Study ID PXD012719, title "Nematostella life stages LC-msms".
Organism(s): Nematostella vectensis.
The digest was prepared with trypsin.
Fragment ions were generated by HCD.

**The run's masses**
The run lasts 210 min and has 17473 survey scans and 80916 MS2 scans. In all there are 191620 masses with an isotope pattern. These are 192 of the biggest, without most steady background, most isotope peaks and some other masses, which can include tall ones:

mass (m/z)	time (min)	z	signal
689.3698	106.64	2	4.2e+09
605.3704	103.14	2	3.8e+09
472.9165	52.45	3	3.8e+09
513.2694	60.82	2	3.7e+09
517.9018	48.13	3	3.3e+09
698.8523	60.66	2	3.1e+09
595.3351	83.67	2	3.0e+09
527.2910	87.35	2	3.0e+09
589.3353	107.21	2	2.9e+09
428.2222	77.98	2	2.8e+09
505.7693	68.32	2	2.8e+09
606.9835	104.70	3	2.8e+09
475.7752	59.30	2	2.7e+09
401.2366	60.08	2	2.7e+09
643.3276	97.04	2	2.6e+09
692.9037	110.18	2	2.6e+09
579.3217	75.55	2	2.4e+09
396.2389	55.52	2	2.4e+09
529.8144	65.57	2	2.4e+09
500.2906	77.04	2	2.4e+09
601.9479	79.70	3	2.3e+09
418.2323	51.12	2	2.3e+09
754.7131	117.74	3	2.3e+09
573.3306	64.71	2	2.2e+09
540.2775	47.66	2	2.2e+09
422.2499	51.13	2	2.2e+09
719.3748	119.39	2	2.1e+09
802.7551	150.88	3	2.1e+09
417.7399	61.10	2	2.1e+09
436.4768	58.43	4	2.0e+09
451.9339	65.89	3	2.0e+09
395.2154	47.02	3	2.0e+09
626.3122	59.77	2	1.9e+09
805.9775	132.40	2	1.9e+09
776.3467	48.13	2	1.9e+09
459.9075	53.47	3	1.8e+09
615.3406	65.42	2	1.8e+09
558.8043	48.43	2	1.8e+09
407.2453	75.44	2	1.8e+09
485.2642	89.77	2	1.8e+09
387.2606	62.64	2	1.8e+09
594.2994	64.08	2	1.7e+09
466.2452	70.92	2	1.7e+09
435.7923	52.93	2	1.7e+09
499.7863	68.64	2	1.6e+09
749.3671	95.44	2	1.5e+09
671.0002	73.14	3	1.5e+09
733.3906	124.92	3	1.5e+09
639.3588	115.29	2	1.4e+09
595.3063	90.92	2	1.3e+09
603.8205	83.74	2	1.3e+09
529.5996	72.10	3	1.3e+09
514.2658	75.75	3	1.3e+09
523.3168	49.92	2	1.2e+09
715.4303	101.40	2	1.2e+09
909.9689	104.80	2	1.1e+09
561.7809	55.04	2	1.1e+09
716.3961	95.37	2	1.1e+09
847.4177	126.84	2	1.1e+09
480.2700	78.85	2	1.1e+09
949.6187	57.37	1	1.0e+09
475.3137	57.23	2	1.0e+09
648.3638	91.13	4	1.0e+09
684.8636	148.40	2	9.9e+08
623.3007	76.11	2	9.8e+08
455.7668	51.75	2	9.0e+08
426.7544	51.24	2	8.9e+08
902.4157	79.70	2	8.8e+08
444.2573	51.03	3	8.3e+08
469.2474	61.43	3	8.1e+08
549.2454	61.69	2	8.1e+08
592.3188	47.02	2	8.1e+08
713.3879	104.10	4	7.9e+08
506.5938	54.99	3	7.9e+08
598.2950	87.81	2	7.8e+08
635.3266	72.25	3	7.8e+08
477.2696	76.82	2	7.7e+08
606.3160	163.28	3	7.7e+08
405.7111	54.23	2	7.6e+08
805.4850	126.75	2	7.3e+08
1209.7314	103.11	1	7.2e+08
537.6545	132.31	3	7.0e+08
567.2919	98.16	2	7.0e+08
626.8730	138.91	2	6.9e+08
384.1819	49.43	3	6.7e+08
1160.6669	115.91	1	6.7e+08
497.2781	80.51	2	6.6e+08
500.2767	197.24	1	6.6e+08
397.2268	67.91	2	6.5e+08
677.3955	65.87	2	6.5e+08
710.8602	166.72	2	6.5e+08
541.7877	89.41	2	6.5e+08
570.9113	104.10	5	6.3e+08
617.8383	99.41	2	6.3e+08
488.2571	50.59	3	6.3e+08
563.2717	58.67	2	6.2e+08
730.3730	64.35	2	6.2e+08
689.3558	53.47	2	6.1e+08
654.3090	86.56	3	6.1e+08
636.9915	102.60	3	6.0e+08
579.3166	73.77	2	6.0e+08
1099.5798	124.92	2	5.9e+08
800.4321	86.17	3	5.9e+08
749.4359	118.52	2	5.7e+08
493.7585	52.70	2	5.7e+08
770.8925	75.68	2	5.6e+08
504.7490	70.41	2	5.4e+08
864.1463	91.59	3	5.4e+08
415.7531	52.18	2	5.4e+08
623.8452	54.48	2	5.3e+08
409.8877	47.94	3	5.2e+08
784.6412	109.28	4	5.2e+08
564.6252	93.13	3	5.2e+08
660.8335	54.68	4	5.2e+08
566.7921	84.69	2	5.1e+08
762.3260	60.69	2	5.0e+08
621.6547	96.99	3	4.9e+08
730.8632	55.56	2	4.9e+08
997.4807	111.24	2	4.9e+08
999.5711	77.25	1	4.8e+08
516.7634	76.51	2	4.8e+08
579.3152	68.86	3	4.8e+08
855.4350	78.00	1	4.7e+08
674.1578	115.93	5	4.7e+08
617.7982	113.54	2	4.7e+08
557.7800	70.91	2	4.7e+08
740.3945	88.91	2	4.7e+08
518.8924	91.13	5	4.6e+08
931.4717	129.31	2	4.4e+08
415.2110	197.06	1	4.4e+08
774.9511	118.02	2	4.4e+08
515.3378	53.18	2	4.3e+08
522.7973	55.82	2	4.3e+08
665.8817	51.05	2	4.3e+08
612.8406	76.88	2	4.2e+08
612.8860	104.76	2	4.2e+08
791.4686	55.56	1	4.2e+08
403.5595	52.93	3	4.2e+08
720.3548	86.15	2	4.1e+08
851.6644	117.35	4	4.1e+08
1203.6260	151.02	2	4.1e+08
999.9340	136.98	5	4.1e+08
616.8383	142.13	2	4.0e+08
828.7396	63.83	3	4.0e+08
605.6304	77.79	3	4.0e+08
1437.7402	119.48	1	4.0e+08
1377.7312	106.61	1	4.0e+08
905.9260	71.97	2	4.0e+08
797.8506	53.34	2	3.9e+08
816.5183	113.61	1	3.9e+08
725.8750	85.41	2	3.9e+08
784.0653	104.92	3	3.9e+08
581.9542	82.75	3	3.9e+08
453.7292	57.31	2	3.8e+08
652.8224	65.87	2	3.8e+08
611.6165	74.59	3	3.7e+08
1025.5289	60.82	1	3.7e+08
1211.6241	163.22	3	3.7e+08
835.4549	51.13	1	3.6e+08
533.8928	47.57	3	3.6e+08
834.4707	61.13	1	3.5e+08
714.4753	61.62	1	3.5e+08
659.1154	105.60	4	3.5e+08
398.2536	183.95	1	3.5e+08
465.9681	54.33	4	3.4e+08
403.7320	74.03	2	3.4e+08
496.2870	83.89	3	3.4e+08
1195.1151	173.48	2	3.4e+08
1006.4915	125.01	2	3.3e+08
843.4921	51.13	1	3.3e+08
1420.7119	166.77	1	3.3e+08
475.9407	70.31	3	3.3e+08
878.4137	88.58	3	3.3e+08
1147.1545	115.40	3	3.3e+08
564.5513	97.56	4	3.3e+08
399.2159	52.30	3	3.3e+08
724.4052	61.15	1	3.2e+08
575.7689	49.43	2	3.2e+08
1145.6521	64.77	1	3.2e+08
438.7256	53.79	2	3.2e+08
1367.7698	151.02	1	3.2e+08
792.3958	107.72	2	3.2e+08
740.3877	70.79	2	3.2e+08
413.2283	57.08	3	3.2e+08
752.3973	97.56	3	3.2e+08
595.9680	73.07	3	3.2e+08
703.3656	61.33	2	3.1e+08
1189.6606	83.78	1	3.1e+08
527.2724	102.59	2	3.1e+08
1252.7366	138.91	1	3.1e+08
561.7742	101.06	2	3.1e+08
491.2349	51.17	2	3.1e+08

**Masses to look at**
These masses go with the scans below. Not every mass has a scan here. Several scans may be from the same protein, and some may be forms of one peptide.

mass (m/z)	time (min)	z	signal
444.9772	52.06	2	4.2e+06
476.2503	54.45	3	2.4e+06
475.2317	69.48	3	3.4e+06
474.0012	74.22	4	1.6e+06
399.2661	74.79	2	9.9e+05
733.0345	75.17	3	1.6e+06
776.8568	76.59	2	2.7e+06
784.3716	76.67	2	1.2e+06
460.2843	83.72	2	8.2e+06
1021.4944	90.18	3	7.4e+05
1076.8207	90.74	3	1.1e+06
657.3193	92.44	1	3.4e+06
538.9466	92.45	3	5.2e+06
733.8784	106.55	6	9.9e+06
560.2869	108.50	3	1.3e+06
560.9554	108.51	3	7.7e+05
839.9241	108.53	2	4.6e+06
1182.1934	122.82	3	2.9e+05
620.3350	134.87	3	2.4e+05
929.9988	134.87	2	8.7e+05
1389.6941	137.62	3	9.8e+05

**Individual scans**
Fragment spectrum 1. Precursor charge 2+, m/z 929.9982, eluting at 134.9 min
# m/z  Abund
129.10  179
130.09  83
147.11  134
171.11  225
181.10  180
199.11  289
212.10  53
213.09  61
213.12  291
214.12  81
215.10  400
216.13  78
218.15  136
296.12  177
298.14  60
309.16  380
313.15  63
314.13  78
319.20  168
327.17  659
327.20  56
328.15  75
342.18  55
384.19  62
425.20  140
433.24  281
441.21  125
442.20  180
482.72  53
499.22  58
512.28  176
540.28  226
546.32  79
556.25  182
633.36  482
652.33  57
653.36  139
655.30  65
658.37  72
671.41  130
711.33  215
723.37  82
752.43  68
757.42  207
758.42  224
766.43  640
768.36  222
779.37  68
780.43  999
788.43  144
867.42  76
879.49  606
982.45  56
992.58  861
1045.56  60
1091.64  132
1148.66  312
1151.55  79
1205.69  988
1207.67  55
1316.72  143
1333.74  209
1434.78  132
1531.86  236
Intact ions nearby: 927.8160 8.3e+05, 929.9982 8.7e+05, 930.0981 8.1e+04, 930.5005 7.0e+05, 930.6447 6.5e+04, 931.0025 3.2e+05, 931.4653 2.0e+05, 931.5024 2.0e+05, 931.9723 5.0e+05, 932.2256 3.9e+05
Fragment matches: 780.43 y7+, 1205.69 y12+, 992.58 y9+, 327.17 PTQ internal, 766.43 y15++, 879.49 y8+, 633.36 y6+, 215.10 VD internal, 309.16 PTQ-H2O internal, 1148.66 y11+, 213.12 b2+, 199.11 PT internal, 433.24 y4+, 1531.86 y15+, 540.28 PTQGGV internal, 171.11 PT-CO internal, 768.36 b8+, 711.33 b7+, 1333.74 y13+, 757.42 y15-H2O++, 181.10 PT-H2O internal, 442.20 DPTQ internal, 129.10 y1-H2O+, 296.12 DPT-H2O internal, 319.20 y3+, 1316.72 y13-NH3+, 425.20 b4+, 218.15 y2+, 147.11 y1+, 1091.64 y10+, 1434.78 y14+, 441.21 PTQGG internal, 130.09 y1-NH3+, 214.12 GGV internal, 546.32 y5+, 314.13 DPT internal, 867.42 b9+, 328.15 b3+, 658.37 y13-H2O++, 384.19 PTQG internal, 213.09 DP internal, 327.20 GGVL internal, 342.18 QGGV internal
Sequence: (+42.01)-AVDPTQGGVLVFSLNTAK (very strong, 99%)
Source protein: ribose-phosphate diphosphokinase (NEMVEDRAFT_v1g238966, A7RKP7)

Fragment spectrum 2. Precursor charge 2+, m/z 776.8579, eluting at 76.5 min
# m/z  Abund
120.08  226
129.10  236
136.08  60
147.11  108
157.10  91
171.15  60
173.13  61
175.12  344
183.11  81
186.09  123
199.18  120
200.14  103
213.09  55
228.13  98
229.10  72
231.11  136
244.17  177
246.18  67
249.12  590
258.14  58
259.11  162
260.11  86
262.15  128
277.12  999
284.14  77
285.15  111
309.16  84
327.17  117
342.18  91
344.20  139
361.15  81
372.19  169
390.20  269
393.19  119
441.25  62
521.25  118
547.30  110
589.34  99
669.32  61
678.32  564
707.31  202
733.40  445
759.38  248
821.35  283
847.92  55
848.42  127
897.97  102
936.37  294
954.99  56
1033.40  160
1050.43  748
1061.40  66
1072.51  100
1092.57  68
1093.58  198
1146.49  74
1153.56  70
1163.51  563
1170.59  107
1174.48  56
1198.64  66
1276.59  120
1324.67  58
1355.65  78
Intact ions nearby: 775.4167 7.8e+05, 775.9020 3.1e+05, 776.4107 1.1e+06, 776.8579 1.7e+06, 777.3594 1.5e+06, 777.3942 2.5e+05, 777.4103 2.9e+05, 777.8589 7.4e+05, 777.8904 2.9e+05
Fragment matches: 277.12 b2+, 1050.43 y9+, 249.12 a2+, 1163.51 y10+, 175.12 y1+, 936.37 y8+, 821.35 y7+, 390.20 b3+, 120.08 imm F, 707.31 y6+, 372.19 b3-H2O+, 259.11 b2-H2O+, 1033.40 y9-NH3+, 262.15 y2+, 1276.59 y11+, 393.19 y3+, 521.25 y4+, 200.14 LN-CO internal, 228.13 LN internal, 260.11 QM internal, 1146.49 y10-NH3+
Sequence: EFILNDNGEQMSR (very strong, 99%)
Source protein: Protein SET (NEMVEDRAFT_v1g163440, A7RW70)

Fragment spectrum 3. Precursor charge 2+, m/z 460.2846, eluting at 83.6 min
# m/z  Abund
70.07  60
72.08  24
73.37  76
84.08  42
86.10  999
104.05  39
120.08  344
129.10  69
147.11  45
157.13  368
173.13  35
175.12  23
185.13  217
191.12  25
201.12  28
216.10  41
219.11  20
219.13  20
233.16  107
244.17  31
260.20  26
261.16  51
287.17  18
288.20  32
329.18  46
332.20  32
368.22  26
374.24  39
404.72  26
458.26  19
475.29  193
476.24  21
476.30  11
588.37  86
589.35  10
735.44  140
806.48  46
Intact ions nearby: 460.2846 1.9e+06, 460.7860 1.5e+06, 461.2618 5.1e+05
Fragment matches: 86.10 imm L/I, 157.13 a2+, 120.08 imm F, 185.13 b2+, 475.29 y4+, 735.44 y6+, 233.16 FI-CO internal, 588.37 y5+, 129.10 y1-H2O+, 261.16 FI internal, 806.48 y7+, 329.18 ITN internal, 147.11 y1+, 84.08 imm K-NH3, 216.10 TN internal, 374.24 y3+, 332.20 b3+, 260.20 y2+, 368.22 y6++, 191.12 AF-CO internal, 219.11 AF internal, 458.26 y4-NH3+
Sequence: LAFITNLK (very strong, 99%)
Source protein: Glutamate dehydrogenase (NEMVEDRAFT_v1g227888, A7RFX2)

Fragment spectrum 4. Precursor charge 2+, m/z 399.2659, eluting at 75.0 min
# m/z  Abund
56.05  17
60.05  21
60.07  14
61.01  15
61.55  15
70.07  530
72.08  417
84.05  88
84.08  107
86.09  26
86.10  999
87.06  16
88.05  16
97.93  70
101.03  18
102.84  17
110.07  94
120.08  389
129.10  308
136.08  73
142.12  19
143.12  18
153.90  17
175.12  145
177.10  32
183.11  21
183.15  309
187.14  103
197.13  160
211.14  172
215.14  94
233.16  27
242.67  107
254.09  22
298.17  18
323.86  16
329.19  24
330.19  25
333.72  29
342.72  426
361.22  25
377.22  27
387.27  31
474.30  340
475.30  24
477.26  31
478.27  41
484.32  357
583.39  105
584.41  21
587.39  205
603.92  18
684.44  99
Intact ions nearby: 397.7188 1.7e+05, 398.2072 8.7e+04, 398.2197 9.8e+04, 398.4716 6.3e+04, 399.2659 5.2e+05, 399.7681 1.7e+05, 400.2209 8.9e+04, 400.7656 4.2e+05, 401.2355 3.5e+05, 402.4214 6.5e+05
Fragment matches: 86.10 imm L/I, 70.07 imm P, 342.72 y6++, 72.08 imm V, 484.32 y4+, 197.13 b2-H2O+, 175.12 y1+, 242.67 y4++, 583.39 y5+, 187.14 a2+, 684.44 y6+, 215.14 b2+, 387.27 y3+, 333.72 y6-H2O++
Sequence: LTVPVLR (strong, 95%)
Source protein: DNA helicase (NEMVEDRAFT_v1g238226, A7RH48)

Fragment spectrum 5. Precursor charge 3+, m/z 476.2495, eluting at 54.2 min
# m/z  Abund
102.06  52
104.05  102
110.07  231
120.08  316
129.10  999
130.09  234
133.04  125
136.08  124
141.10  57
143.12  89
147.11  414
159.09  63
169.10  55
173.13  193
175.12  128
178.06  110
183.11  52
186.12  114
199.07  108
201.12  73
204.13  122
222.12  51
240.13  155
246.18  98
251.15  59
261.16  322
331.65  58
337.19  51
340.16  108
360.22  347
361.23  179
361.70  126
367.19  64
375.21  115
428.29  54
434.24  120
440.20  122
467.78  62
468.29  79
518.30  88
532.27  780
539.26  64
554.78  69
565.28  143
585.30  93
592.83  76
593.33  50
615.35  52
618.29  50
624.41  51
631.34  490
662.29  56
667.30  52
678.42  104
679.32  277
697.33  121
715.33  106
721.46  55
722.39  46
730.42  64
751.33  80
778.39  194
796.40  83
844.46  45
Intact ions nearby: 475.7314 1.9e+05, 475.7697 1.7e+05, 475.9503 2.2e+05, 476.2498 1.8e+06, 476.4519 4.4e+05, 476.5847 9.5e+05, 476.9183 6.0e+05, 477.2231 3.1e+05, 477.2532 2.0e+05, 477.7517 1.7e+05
Fragment matches: 129.10 y1-H2O+, 532.27 y6+, 631.34 y7+, 147.11 y1+, 360.22 y4+, 261.16 y3+, 679.32 b6-H2O+, 130.09 y1-NH3+, 778.39 b7-H2O+, 240.13 b2-H2O+, 565.28 b5-H2O+, 440.20 PPMN internal, 204.13 y2+, 697.33 b6+, 434.24 b4-H2O+, 186.12 y2-H2O+, 340.16 b6-H2O++, 104.05 imm M, 585.30 y12++, 796.40 b7+, 539.26 PPMNV internal, 169.10 b3-H2O++, 102.06 a1+, 337.19 b3-H2O+, 844.46 y9+
Sequence: EKPPMNVVGDVGGK (very strong, 99%)
Source protein: ribose-phosphate diphosphokinase (NEMVEDRAFT_v1g238966, A7RKP7)

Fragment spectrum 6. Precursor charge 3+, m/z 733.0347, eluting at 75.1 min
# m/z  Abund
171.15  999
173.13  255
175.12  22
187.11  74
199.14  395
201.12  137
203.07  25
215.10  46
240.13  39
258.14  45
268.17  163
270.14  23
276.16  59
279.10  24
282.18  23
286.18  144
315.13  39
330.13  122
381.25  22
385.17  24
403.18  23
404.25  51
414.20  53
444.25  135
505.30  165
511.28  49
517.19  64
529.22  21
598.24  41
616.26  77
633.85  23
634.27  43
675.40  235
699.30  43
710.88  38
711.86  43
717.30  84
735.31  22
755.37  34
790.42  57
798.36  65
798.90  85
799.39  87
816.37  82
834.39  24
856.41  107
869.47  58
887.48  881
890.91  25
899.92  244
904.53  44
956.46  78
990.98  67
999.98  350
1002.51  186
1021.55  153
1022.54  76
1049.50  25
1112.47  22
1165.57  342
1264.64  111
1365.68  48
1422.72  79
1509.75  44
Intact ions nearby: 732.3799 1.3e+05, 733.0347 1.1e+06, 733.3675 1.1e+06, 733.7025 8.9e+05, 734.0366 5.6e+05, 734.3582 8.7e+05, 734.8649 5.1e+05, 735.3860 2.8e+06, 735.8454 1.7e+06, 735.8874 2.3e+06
Fragment matches: 171.15 a2+, 887.48 y8+, 199.14 b2+, 999.98 y19++, 1165.57 y10+, 173.13 SL-CO internal, 899.92 y17++, 675.40 y6+, 1002.51 y9+, 505.30 y4+, 268.17 b3-H2O+, 286.18 b3+, 201.12 SL internal, 444.25 y8++, 1264.64 y11+, 856.41 y16++, 798.90 y15++, 1422.72 y13+, 956.46 y18++, 187.11 VS internal, 990.98 y19-H2O++, 276.16 y2+, 869.47 y8-H2O+, 404.25 y3+, 1365.68 y12+, 258.14 y2-H2O+, 1509.75 y14+, 711.86 y13++, 755.37 y14++, 203.07 SD internal, 890.91 y17-H2O++, 1049.50 y20++, 279.10 YD internal, 403.18 SLSD internal, 381.25 b4-H2O+
Sequence: VVSLSDSSGTVYDPDGITKEK (very strong, 99%)
Source protein: Glutamate dehydrogenase (NEMVEDRAFT_v1g227888, A7RFX2)

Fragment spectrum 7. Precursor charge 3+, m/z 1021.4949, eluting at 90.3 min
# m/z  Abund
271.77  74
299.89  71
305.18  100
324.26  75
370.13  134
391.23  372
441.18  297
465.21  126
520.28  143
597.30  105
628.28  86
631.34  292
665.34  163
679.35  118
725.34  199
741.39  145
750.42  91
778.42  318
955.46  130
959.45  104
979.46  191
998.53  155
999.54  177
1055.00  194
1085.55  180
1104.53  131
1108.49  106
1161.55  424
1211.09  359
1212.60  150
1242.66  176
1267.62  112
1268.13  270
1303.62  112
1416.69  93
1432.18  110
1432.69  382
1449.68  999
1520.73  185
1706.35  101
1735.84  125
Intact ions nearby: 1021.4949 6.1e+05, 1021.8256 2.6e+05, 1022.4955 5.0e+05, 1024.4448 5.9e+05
Fragment matches: 1449.68 y12+, 1161.55 b24++, 1211.09 y22++, 441.18 b6-NH3+, 1268.13 y23++ isotope, 725.34 y12++, 1055.00 y19++, 979.46 y8+, 1520.73 y13+, 741.39 b9+, 1104.53 y20++, 465.21 y4+, 1735.84 y15+, 1267.62 y23++, 1432.18 y28++, 1108.49 y9+, 959.45 y17-NH3++, 305.18 y3+, 628.28 y5+
Sequence: AQGSGGAIVNVSSQASQAPLMEHTLYC(+57.02)ASK (very strong, 99%)
Source protein: L-xylulose reductase (NEMVEDRAFT_v1g114632, A7SDX1)

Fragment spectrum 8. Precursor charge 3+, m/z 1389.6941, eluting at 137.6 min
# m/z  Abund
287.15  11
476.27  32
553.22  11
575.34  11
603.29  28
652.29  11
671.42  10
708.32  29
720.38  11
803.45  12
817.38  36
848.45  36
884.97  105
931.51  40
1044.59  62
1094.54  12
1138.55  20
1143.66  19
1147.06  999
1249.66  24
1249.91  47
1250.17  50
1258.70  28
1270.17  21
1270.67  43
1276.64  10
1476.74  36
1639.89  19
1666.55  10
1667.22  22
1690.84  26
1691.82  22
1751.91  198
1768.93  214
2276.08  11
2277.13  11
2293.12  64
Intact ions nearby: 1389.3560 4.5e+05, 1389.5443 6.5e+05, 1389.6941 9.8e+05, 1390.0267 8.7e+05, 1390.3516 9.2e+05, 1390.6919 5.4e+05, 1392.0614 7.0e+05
Fragment matches: 1147.06 y20++, 2293.12 y20+, 1476.74 y27++, 603.29 b6+, 1138.55 y20-NH3++, 2276.08 y20-NH3+
Sequence: MKAQGSGGAIVNVSSQASQAPLMEHTLYC(+57.02)ASKAALDMITK as its M+2 isotope (weak, 55%)
Source protein: L-xylulose reductase (NEMVEDRAFT_v1g114632, A7SDX1), if the peptide is right

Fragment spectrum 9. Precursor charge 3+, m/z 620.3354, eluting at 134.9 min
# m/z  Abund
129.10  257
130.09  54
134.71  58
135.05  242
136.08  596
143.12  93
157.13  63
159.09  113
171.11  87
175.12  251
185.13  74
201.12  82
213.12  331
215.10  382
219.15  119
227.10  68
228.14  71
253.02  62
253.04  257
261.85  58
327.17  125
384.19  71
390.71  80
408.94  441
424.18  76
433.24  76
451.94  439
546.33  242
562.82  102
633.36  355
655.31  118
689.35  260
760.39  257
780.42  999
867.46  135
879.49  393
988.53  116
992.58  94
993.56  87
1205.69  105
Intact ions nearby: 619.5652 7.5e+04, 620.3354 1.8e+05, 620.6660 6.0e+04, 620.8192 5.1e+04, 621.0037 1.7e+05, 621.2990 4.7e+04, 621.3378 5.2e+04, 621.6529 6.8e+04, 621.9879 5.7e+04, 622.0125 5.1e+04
Same neutral mass as scan 1, at another charge and at about the same time. Shared peaks include that scan's b2+, y4+, y5+, y6+, y7+, y8+, y9+ and y12+.
Fragment matches: 780.42 y7+, 879.49 y8+, 633.36 y6+, 213.12 b2+, 129.10 y1-H2O+, 546.33 y5+, 327.17 PTQ internal, 1205.69 y12+, 992.58 y9+, 201.12 y2-NH3+, 390.71 y7++, 433.24 y4+, 185.13 a2+, 384.19 PTQG internal, 130.09 y1-NH3+
Sequence: (+42.01)-AVDPTQGGVLVFSLNTAK (strong, 90%)
Source protein: ribose-phosphate diphosphokinase (NEMVEDRAFT_v1g238966, A7RKP7)

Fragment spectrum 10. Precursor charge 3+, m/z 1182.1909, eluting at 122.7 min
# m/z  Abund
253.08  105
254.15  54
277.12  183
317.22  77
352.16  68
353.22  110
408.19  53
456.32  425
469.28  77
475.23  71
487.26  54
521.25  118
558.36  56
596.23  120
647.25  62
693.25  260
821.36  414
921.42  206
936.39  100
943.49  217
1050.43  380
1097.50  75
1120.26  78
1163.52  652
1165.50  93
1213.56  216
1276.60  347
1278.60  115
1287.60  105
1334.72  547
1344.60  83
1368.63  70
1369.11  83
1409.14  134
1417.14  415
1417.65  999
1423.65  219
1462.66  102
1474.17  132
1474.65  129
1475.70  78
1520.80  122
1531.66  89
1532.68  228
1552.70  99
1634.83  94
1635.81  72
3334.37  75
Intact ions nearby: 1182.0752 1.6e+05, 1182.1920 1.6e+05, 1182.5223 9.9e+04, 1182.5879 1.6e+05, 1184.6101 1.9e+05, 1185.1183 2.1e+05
Fragment matches: 1417.65 y23++ isotope, 1163.52 y10+, 1417.14 y23++, 821.36 y7+, 1050.43 y9+, 1276.60 y11+, 693.25 b6-NH3+, 1423.65 y12+, 1213.56 y20++, 277.12 FE internal, 1474.17 y24++, 596.23 b5+, 521.25 y4+, 1278.60 y21-NH3++, 936.39 y8+, 1552.70 y13+, 1531.66 y25++, 1097.50 y18-NH3++, 1368.63 y22++, 352.16 b3+, 408.19 PYF internal
Sequence: FGFEDNPYFTNQEIC(+57.02)KEFILNDNGEQMSR as its M+2 isotope (strong, 85%); alternatively FGFEDN(+0.98)PYFTNQEIC(+57.02)KEFILNDNGEQMSR as its M+1 isotope (very weak, 10%)
The 1 Da shift has two readings: isotope or deamidation.
Source protein: Protein SET (NEMVEDRAFT_v1g163440, A7RW70)

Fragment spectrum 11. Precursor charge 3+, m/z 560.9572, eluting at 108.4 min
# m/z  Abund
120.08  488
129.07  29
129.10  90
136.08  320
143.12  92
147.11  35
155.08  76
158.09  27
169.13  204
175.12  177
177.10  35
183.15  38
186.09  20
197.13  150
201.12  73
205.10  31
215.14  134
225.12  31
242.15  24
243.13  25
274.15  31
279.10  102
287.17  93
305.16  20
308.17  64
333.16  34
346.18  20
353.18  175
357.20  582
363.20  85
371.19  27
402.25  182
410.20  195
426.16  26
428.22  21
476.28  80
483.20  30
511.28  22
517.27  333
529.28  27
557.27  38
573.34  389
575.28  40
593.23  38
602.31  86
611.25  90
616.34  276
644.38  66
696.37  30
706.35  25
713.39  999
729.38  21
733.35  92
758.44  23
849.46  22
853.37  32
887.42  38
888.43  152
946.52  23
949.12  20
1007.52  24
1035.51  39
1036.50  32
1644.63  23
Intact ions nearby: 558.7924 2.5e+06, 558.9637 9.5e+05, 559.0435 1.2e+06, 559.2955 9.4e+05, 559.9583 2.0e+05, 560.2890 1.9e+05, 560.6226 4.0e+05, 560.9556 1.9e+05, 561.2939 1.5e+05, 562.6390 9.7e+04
Fragment matches: 713.39 y6+, 357.20 y6++, 120.08 imm F, 517.27 y4+, 136.08 imm Y, 616.34 y5+, 169.13 PV-CO internal, 410.20 b4-H2O+, 402.25 y3+, 175.12 y1+, 353.18 b3-H2O+, 197.13 PV internal, 215.14 a2+, 279.10 YD internal, 575.28 b5+, 557.27 b5-H2O+, 177.10 GF-CO internal, 333.16 QGF internal, 853.37 b7+, 205.10 GF internal, 225.12 b2-H2O+, 696.37 y6-NH3+, 371.19 b3+, 158.09 y1-NH3+, 426.16 FYD internal, 243.13 b2+, 242.15 IQ internal, 428.22 b4+, 186.09 QG internal
Sequence: EIQGFYDIPVDNLR as its M+2 isotope (very strong, 99%)
Source protein: ribose-phosphate diphosphokinase (NEMVEDRAFT_v1g238966, A7RKP7)

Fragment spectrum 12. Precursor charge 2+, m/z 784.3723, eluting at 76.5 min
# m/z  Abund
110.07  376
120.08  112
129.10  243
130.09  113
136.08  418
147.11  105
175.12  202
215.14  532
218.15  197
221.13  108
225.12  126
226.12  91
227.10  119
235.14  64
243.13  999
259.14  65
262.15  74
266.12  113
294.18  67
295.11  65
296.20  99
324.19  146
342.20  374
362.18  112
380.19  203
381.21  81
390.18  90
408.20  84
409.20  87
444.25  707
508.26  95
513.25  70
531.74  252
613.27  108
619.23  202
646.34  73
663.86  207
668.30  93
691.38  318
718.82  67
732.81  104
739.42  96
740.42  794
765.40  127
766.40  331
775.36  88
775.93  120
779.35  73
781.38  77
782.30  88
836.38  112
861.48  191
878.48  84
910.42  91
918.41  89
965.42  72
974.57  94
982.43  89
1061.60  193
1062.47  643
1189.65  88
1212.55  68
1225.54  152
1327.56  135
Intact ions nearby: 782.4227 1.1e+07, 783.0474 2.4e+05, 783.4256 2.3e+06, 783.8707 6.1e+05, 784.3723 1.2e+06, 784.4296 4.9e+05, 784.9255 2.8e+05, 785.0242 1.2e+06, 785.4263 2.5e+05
Fragment matches: 243.13 b2+, 444.25 y4+, 1062.47 y9+, 215.14 a2+, 136.08 imm Y, 342.20 b3+, 531.74 y9++, 129.10 y1-H2O+, 619.23 PENYD internal, 218.15 y2+, 1225.54 y10+, 324.19 b3-H2O+, 225.12 b2-H2O+, 227.10 PE internal, 130.09 y1-NH3+, 836.38 y7+, 613.27 y10++, 147.11 y1+, 775.36 precursor-NH3++, 965.42 y8+
Sequence: ELVYPENYDPEAK as its M+1 isotope (very strong, 99%)
Source protein: DNA helicase (NEMVEDRAFT_v1g238226, A7RH48)

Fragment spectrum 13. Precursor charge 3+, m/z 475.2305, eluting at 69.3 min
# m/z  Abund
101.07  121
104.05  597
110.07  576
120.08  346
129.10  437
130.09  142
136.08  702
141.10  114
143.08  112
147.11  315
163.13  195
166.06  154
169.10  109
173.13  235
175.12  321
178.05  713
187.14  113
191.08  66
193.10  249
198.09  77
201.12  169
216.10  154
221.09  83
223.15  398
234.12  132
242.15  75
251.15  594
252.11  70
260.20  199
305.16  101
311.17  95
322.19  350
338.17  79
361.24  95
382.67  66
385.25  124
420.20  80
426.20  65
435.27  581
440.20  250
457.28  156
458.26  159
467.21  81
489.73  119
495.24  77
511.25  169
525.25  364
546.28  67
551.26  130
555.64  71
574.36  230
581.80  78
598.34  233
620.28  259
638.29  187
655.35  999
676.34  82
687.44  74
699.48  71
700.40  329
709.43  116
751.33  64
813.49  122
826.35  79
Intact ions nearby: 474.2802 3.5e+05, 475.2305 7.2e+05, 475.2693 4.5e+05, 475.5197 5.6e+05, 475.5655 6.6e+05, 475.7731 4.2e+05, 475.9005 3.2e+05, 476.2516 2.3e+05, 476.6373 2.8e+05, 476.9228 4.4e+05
Fragment matches: 655.35 y5+, 136.08 imm Y, 104.05 imm M, 251.15 b2+, 435.27 y3+, 110.07 imm H, 223.15 a2+, 322.19 y2+, 120.08 imm F, 175.12 y1+, 620.28 b6-H2O+, 193.10 GY-CO internal, 598.34 y4+, 638.29 b6+, 551.26 b5+, 305.16 y2-NH3+, 221.09 GY internal, 826.35 b8+, 252.11 HN internal
Sequence: IHNGESMGYLFR (very strong, 99%)
Source protein: ribose-phosphate diphosphokinase (NEMVEDRAFT_v1g238966, A7RKP7)

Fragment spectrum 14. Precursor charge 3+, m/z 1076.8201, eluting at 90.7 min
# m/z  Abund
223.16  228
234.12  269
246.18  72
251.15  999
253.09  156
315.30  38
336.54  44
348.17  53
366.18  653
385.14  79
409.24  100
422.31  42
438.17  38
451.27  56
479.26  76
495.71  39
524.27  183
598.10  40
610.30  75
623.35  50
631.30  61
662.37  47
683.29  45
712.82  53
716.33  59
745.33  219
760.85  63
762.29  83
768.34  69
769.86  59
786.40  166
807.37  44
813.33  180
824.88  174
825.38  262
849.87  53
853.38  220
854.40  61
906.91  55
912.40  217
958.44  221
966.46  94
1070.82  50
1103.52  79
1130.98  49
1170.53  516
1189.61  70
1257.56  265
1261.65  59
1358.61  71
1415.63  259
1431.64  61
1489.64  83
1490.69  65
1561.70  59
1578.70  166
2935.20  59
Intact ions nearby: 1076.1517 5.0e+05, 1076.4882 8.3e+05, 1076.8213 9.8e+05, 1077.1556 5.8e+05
Fragment matches: 251.15 b2+, 366.18 b3+, 1170.53 y10+, 1257.56 y11+, 825.38 b14++ isotope, 1415.63 y13+, 223.16 a2+, 958.44 y8+, 853.38 b7+, 524.27 y4+, 824.88 b14++, 786.40 y6+, 1578.70 y14+, 253.09 HD internal, 409.24 y3+, 966.46 b8+, 385.14 PDGD internal, 1103.52 b9+, 479.26 b4+, 610.30 b5+, 246.18 y2+, 1358.61 y12+, 760.85 b13++, 631.30 b11++, 451.27 a4+, 348.17 b3-H2O+, 623.35 y5+, 1130.98 y20++
Sequence: LHDIMENIHGTC(+57.02)VQYGTSPDGDYVDYVK as its M+2 isotope (very strong, 98%)
Source protein: Glutamate dehydrogenase (NEMVEDRAFT_v1g227888, A7RFX2)

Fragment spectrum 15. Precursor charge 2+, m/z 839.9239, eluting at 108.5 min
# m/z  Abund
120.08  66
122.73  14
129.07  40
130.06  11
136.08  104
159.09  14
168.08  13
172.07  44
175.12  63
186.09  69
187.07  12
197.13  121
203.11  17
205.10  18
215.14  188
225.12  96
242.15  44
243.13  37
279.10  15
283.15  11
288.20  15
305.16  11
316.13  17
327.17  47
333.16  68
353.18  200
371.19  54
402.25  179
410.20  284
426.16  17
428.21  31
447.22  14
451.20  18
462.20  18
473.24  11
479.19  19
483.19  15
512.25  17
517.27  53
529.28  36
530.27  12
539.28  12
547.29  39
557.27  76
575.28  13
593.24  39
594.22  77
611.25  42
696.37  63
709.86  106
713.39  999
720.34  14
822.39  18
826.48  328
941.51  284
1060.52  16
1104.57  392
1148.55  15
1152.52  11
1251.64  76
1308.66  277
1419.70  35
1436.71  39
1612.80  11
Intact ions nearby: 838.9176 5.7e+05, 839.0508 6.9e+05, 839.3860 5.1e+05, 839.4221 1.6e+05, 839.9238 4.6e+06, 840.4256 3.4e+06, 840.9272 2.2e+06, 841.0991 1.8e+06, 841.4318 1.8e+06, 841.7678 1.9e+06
Fragment matches: 713.39 y6+, 1104.57 y9+, 826.48 y7+, 410.20 b4-H2O+, 941.51 y8+, 1308.66 y11+, 353.18 b3-H2O+, 215.14 a2+, 402.25 y3+, 197.13 PV internal, 709.86 y12-H2O++, 136.08 imm Y, 225.12 b2-H2O+, 557.27 b5-H2O+, 1251.64 y10+, 186.09 QG internal, 333.16 QGF internal, 120.08 imm F, 175.12 y1+, 696.37 y6-NH3+, 371.19 b3+, 517.27 y4+, 242.15 IQ internal, 1436.71 y12+, 547.29 a5+, 243.13 b2+, 1419.70 y12-NH3+, 428.21 b4+, 205.10 GF internal, 426.16 FYD internal, 483.19 GFYD internal, 288.20 y2+, 279.10 YD internal, 575.28 b5+, 539.28 PVDNL internal
Sequence: EIQGFYDIPVDNLR (very strong, 99%)
Source protein: ribose-phosphate diphosphokinase (NEMVEDRAFT_v1g238966, A7RKP7)

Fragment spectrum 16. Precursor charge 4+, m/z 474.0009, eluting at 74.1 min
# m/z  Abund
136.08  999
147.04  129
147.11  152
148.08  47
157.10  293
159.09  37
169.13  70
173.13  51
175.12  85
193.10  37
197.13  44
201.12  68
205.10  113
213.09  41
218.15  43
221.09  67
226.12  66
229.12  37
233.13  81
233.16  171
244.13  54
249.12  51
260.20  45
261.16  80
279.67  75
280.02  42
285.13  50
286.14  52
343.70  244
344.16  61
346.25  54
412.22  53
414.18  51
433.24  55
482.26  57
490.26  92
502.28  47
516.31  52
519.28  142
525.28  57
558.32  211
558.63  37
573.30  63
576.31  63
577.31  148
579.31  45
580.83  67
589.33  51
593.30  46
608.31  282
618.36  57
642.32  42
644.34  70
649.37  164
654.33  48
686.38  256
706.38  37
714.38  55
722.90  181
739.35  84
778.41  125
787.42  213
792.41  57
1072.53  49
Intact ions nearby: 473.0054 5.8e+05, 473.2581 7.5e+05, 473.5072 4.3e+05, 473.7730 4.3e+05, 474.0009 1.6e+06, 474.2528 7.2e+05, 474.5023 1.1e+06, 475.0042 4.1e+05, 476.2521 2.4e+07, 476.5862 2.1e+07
Fragment matches: 136.08 imm Y, 157.10 GV internal, 787.42 y12++, 722.90 y11++, 233.16 FL-CO internal, 649.37 y10++, 147.11 y1+, 577.31 y14+++, 778.41 y12-H2O++, 261.16 FL internal, 201.12 VE-CO internal, 221.09 b2+, 580.83 y9++, 525.28 y12+++, 482.26 y11+++, 714.38 y11-NH3++, 433.24 y10+++, 516.31 y8++, 286.14 GVE internal, 414.18 EFH internal, 285.13 FH internal, 260.20 y2+, 159.09 imm W, 193.10 a2+, 229.12 VE internal
Sequence: YGVEFHEGKRPWFLK (very strong, 99%)
Source protein: Glutamate dehydrogenase (NEMVEDRAFT_v1g227888, A7RFX2)

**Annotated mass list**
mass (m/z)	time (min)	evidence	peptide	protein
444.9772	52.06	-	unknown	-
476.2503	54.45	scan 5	EKPPMNVVGDVGGK	ribose-phosphate diphosphokinase (A7RKP7)
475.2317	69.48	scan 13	IHNGESMGYLFR	ribose-phosphate diphosphokinase (A7RKP7)
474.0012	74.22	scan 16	YGVEFHEGKRPWFLK	Glutamate dehydrogenase (A7RFX2)
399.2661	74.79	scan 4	LTVPVLR	DNA helicase (A7RH48)
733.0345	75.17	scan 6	VVSLSDSSGTVYDPDGITKEK	Glutamate dehydrogenase (A7RFX2)
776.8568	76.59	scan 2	EFILNDNGEQMSR	Protein SET (A7RW70)
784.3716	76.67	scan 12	ELVYPENYDPEAK as its M+1 isotope	DNA helicase (A7RH48)
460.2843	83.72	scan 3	LAFITNLK	Glutamate dehydrogenase (A7RFX2)
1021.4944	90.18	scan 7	AQGSGGAIVNVSSQASQAPLMEHTLYC(+57.02)ASK	L-xylulose reductase (A7SDX1)
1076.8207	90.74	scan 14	LHDIMENIHGTC(+57.02)VQYGTSPDGDYVDYVK as its M+2 isotope	Glutamate dehydrogenase (A7RFX2)
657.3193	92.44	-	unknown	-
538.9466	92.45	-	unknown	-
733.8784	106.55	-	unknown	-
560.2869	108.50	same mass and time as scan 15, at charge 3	EIQGFYDIPVDNLR	ribose-phosphate diphosphokinase (A7RKP7)
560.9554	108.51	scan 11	EIQGFYDIPVDNLR as its M+2 isotope	ribose-phosphate diphosphokinase (A7RKP7)
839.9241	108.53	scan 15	EIQGFYDIPVDNLR	ribose-phosphate diphosphokinase (A7RKP7)
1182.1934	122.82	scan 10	FGFEDNPYFTNQEIC(+57.02)KEFILNDNGEQMSR as its M+2 isotope	Protein SET (A7RW70)
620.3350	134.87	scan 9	(+42.01)-AVDPTQGGVLVFSLNTAK	ribose-phosphate diphosphokinase (A7RKP7)
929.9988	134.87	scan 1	(+42.01)-AVDPTQGGVLVFSLNTAK	ribose-phosphate diphosphokinase (A7RKP7)
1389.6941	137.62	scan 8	MKAQGSGGAIVNVSSQASQAPLMEHTLYC(+57.02)ASKAALDMITK as its M+2 isotope (uncertain)	L-xylulose reductase (A7SDX1), if the peptide is right

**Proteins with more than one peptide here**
- Scans 1, 5, 9, 11, 13 and 15: 4 peptides of ribose-phosphate diphosphokinase (NEMVEDRAFT_v1g238966, A7RKP7). These scans cover residues 2-19, 141-154, 246-259 and 348-359 of its 365 residues.
- Scans 2 and 10: 2 peptides of Protein SET (NEMVEDRAFT_v1g163440, A7RW70). These scans cover residues 125-153 of its 255 residues.
- Scans 3, 6, 14 and 16: 4 peptides of Glutamate dehydrogenase (NEMVEDRAFT_v1g227888, A7RFX2). These scans cover residues 264-292, 306-320 and 408-435 of its 455 residues.
- Scans 4 and 12: 2 peptides of DNA helicase (NEMVEDRAFT_v1g238226, A7RH48). These scans cover residues 524-536 and 574-580 of its 607 residues.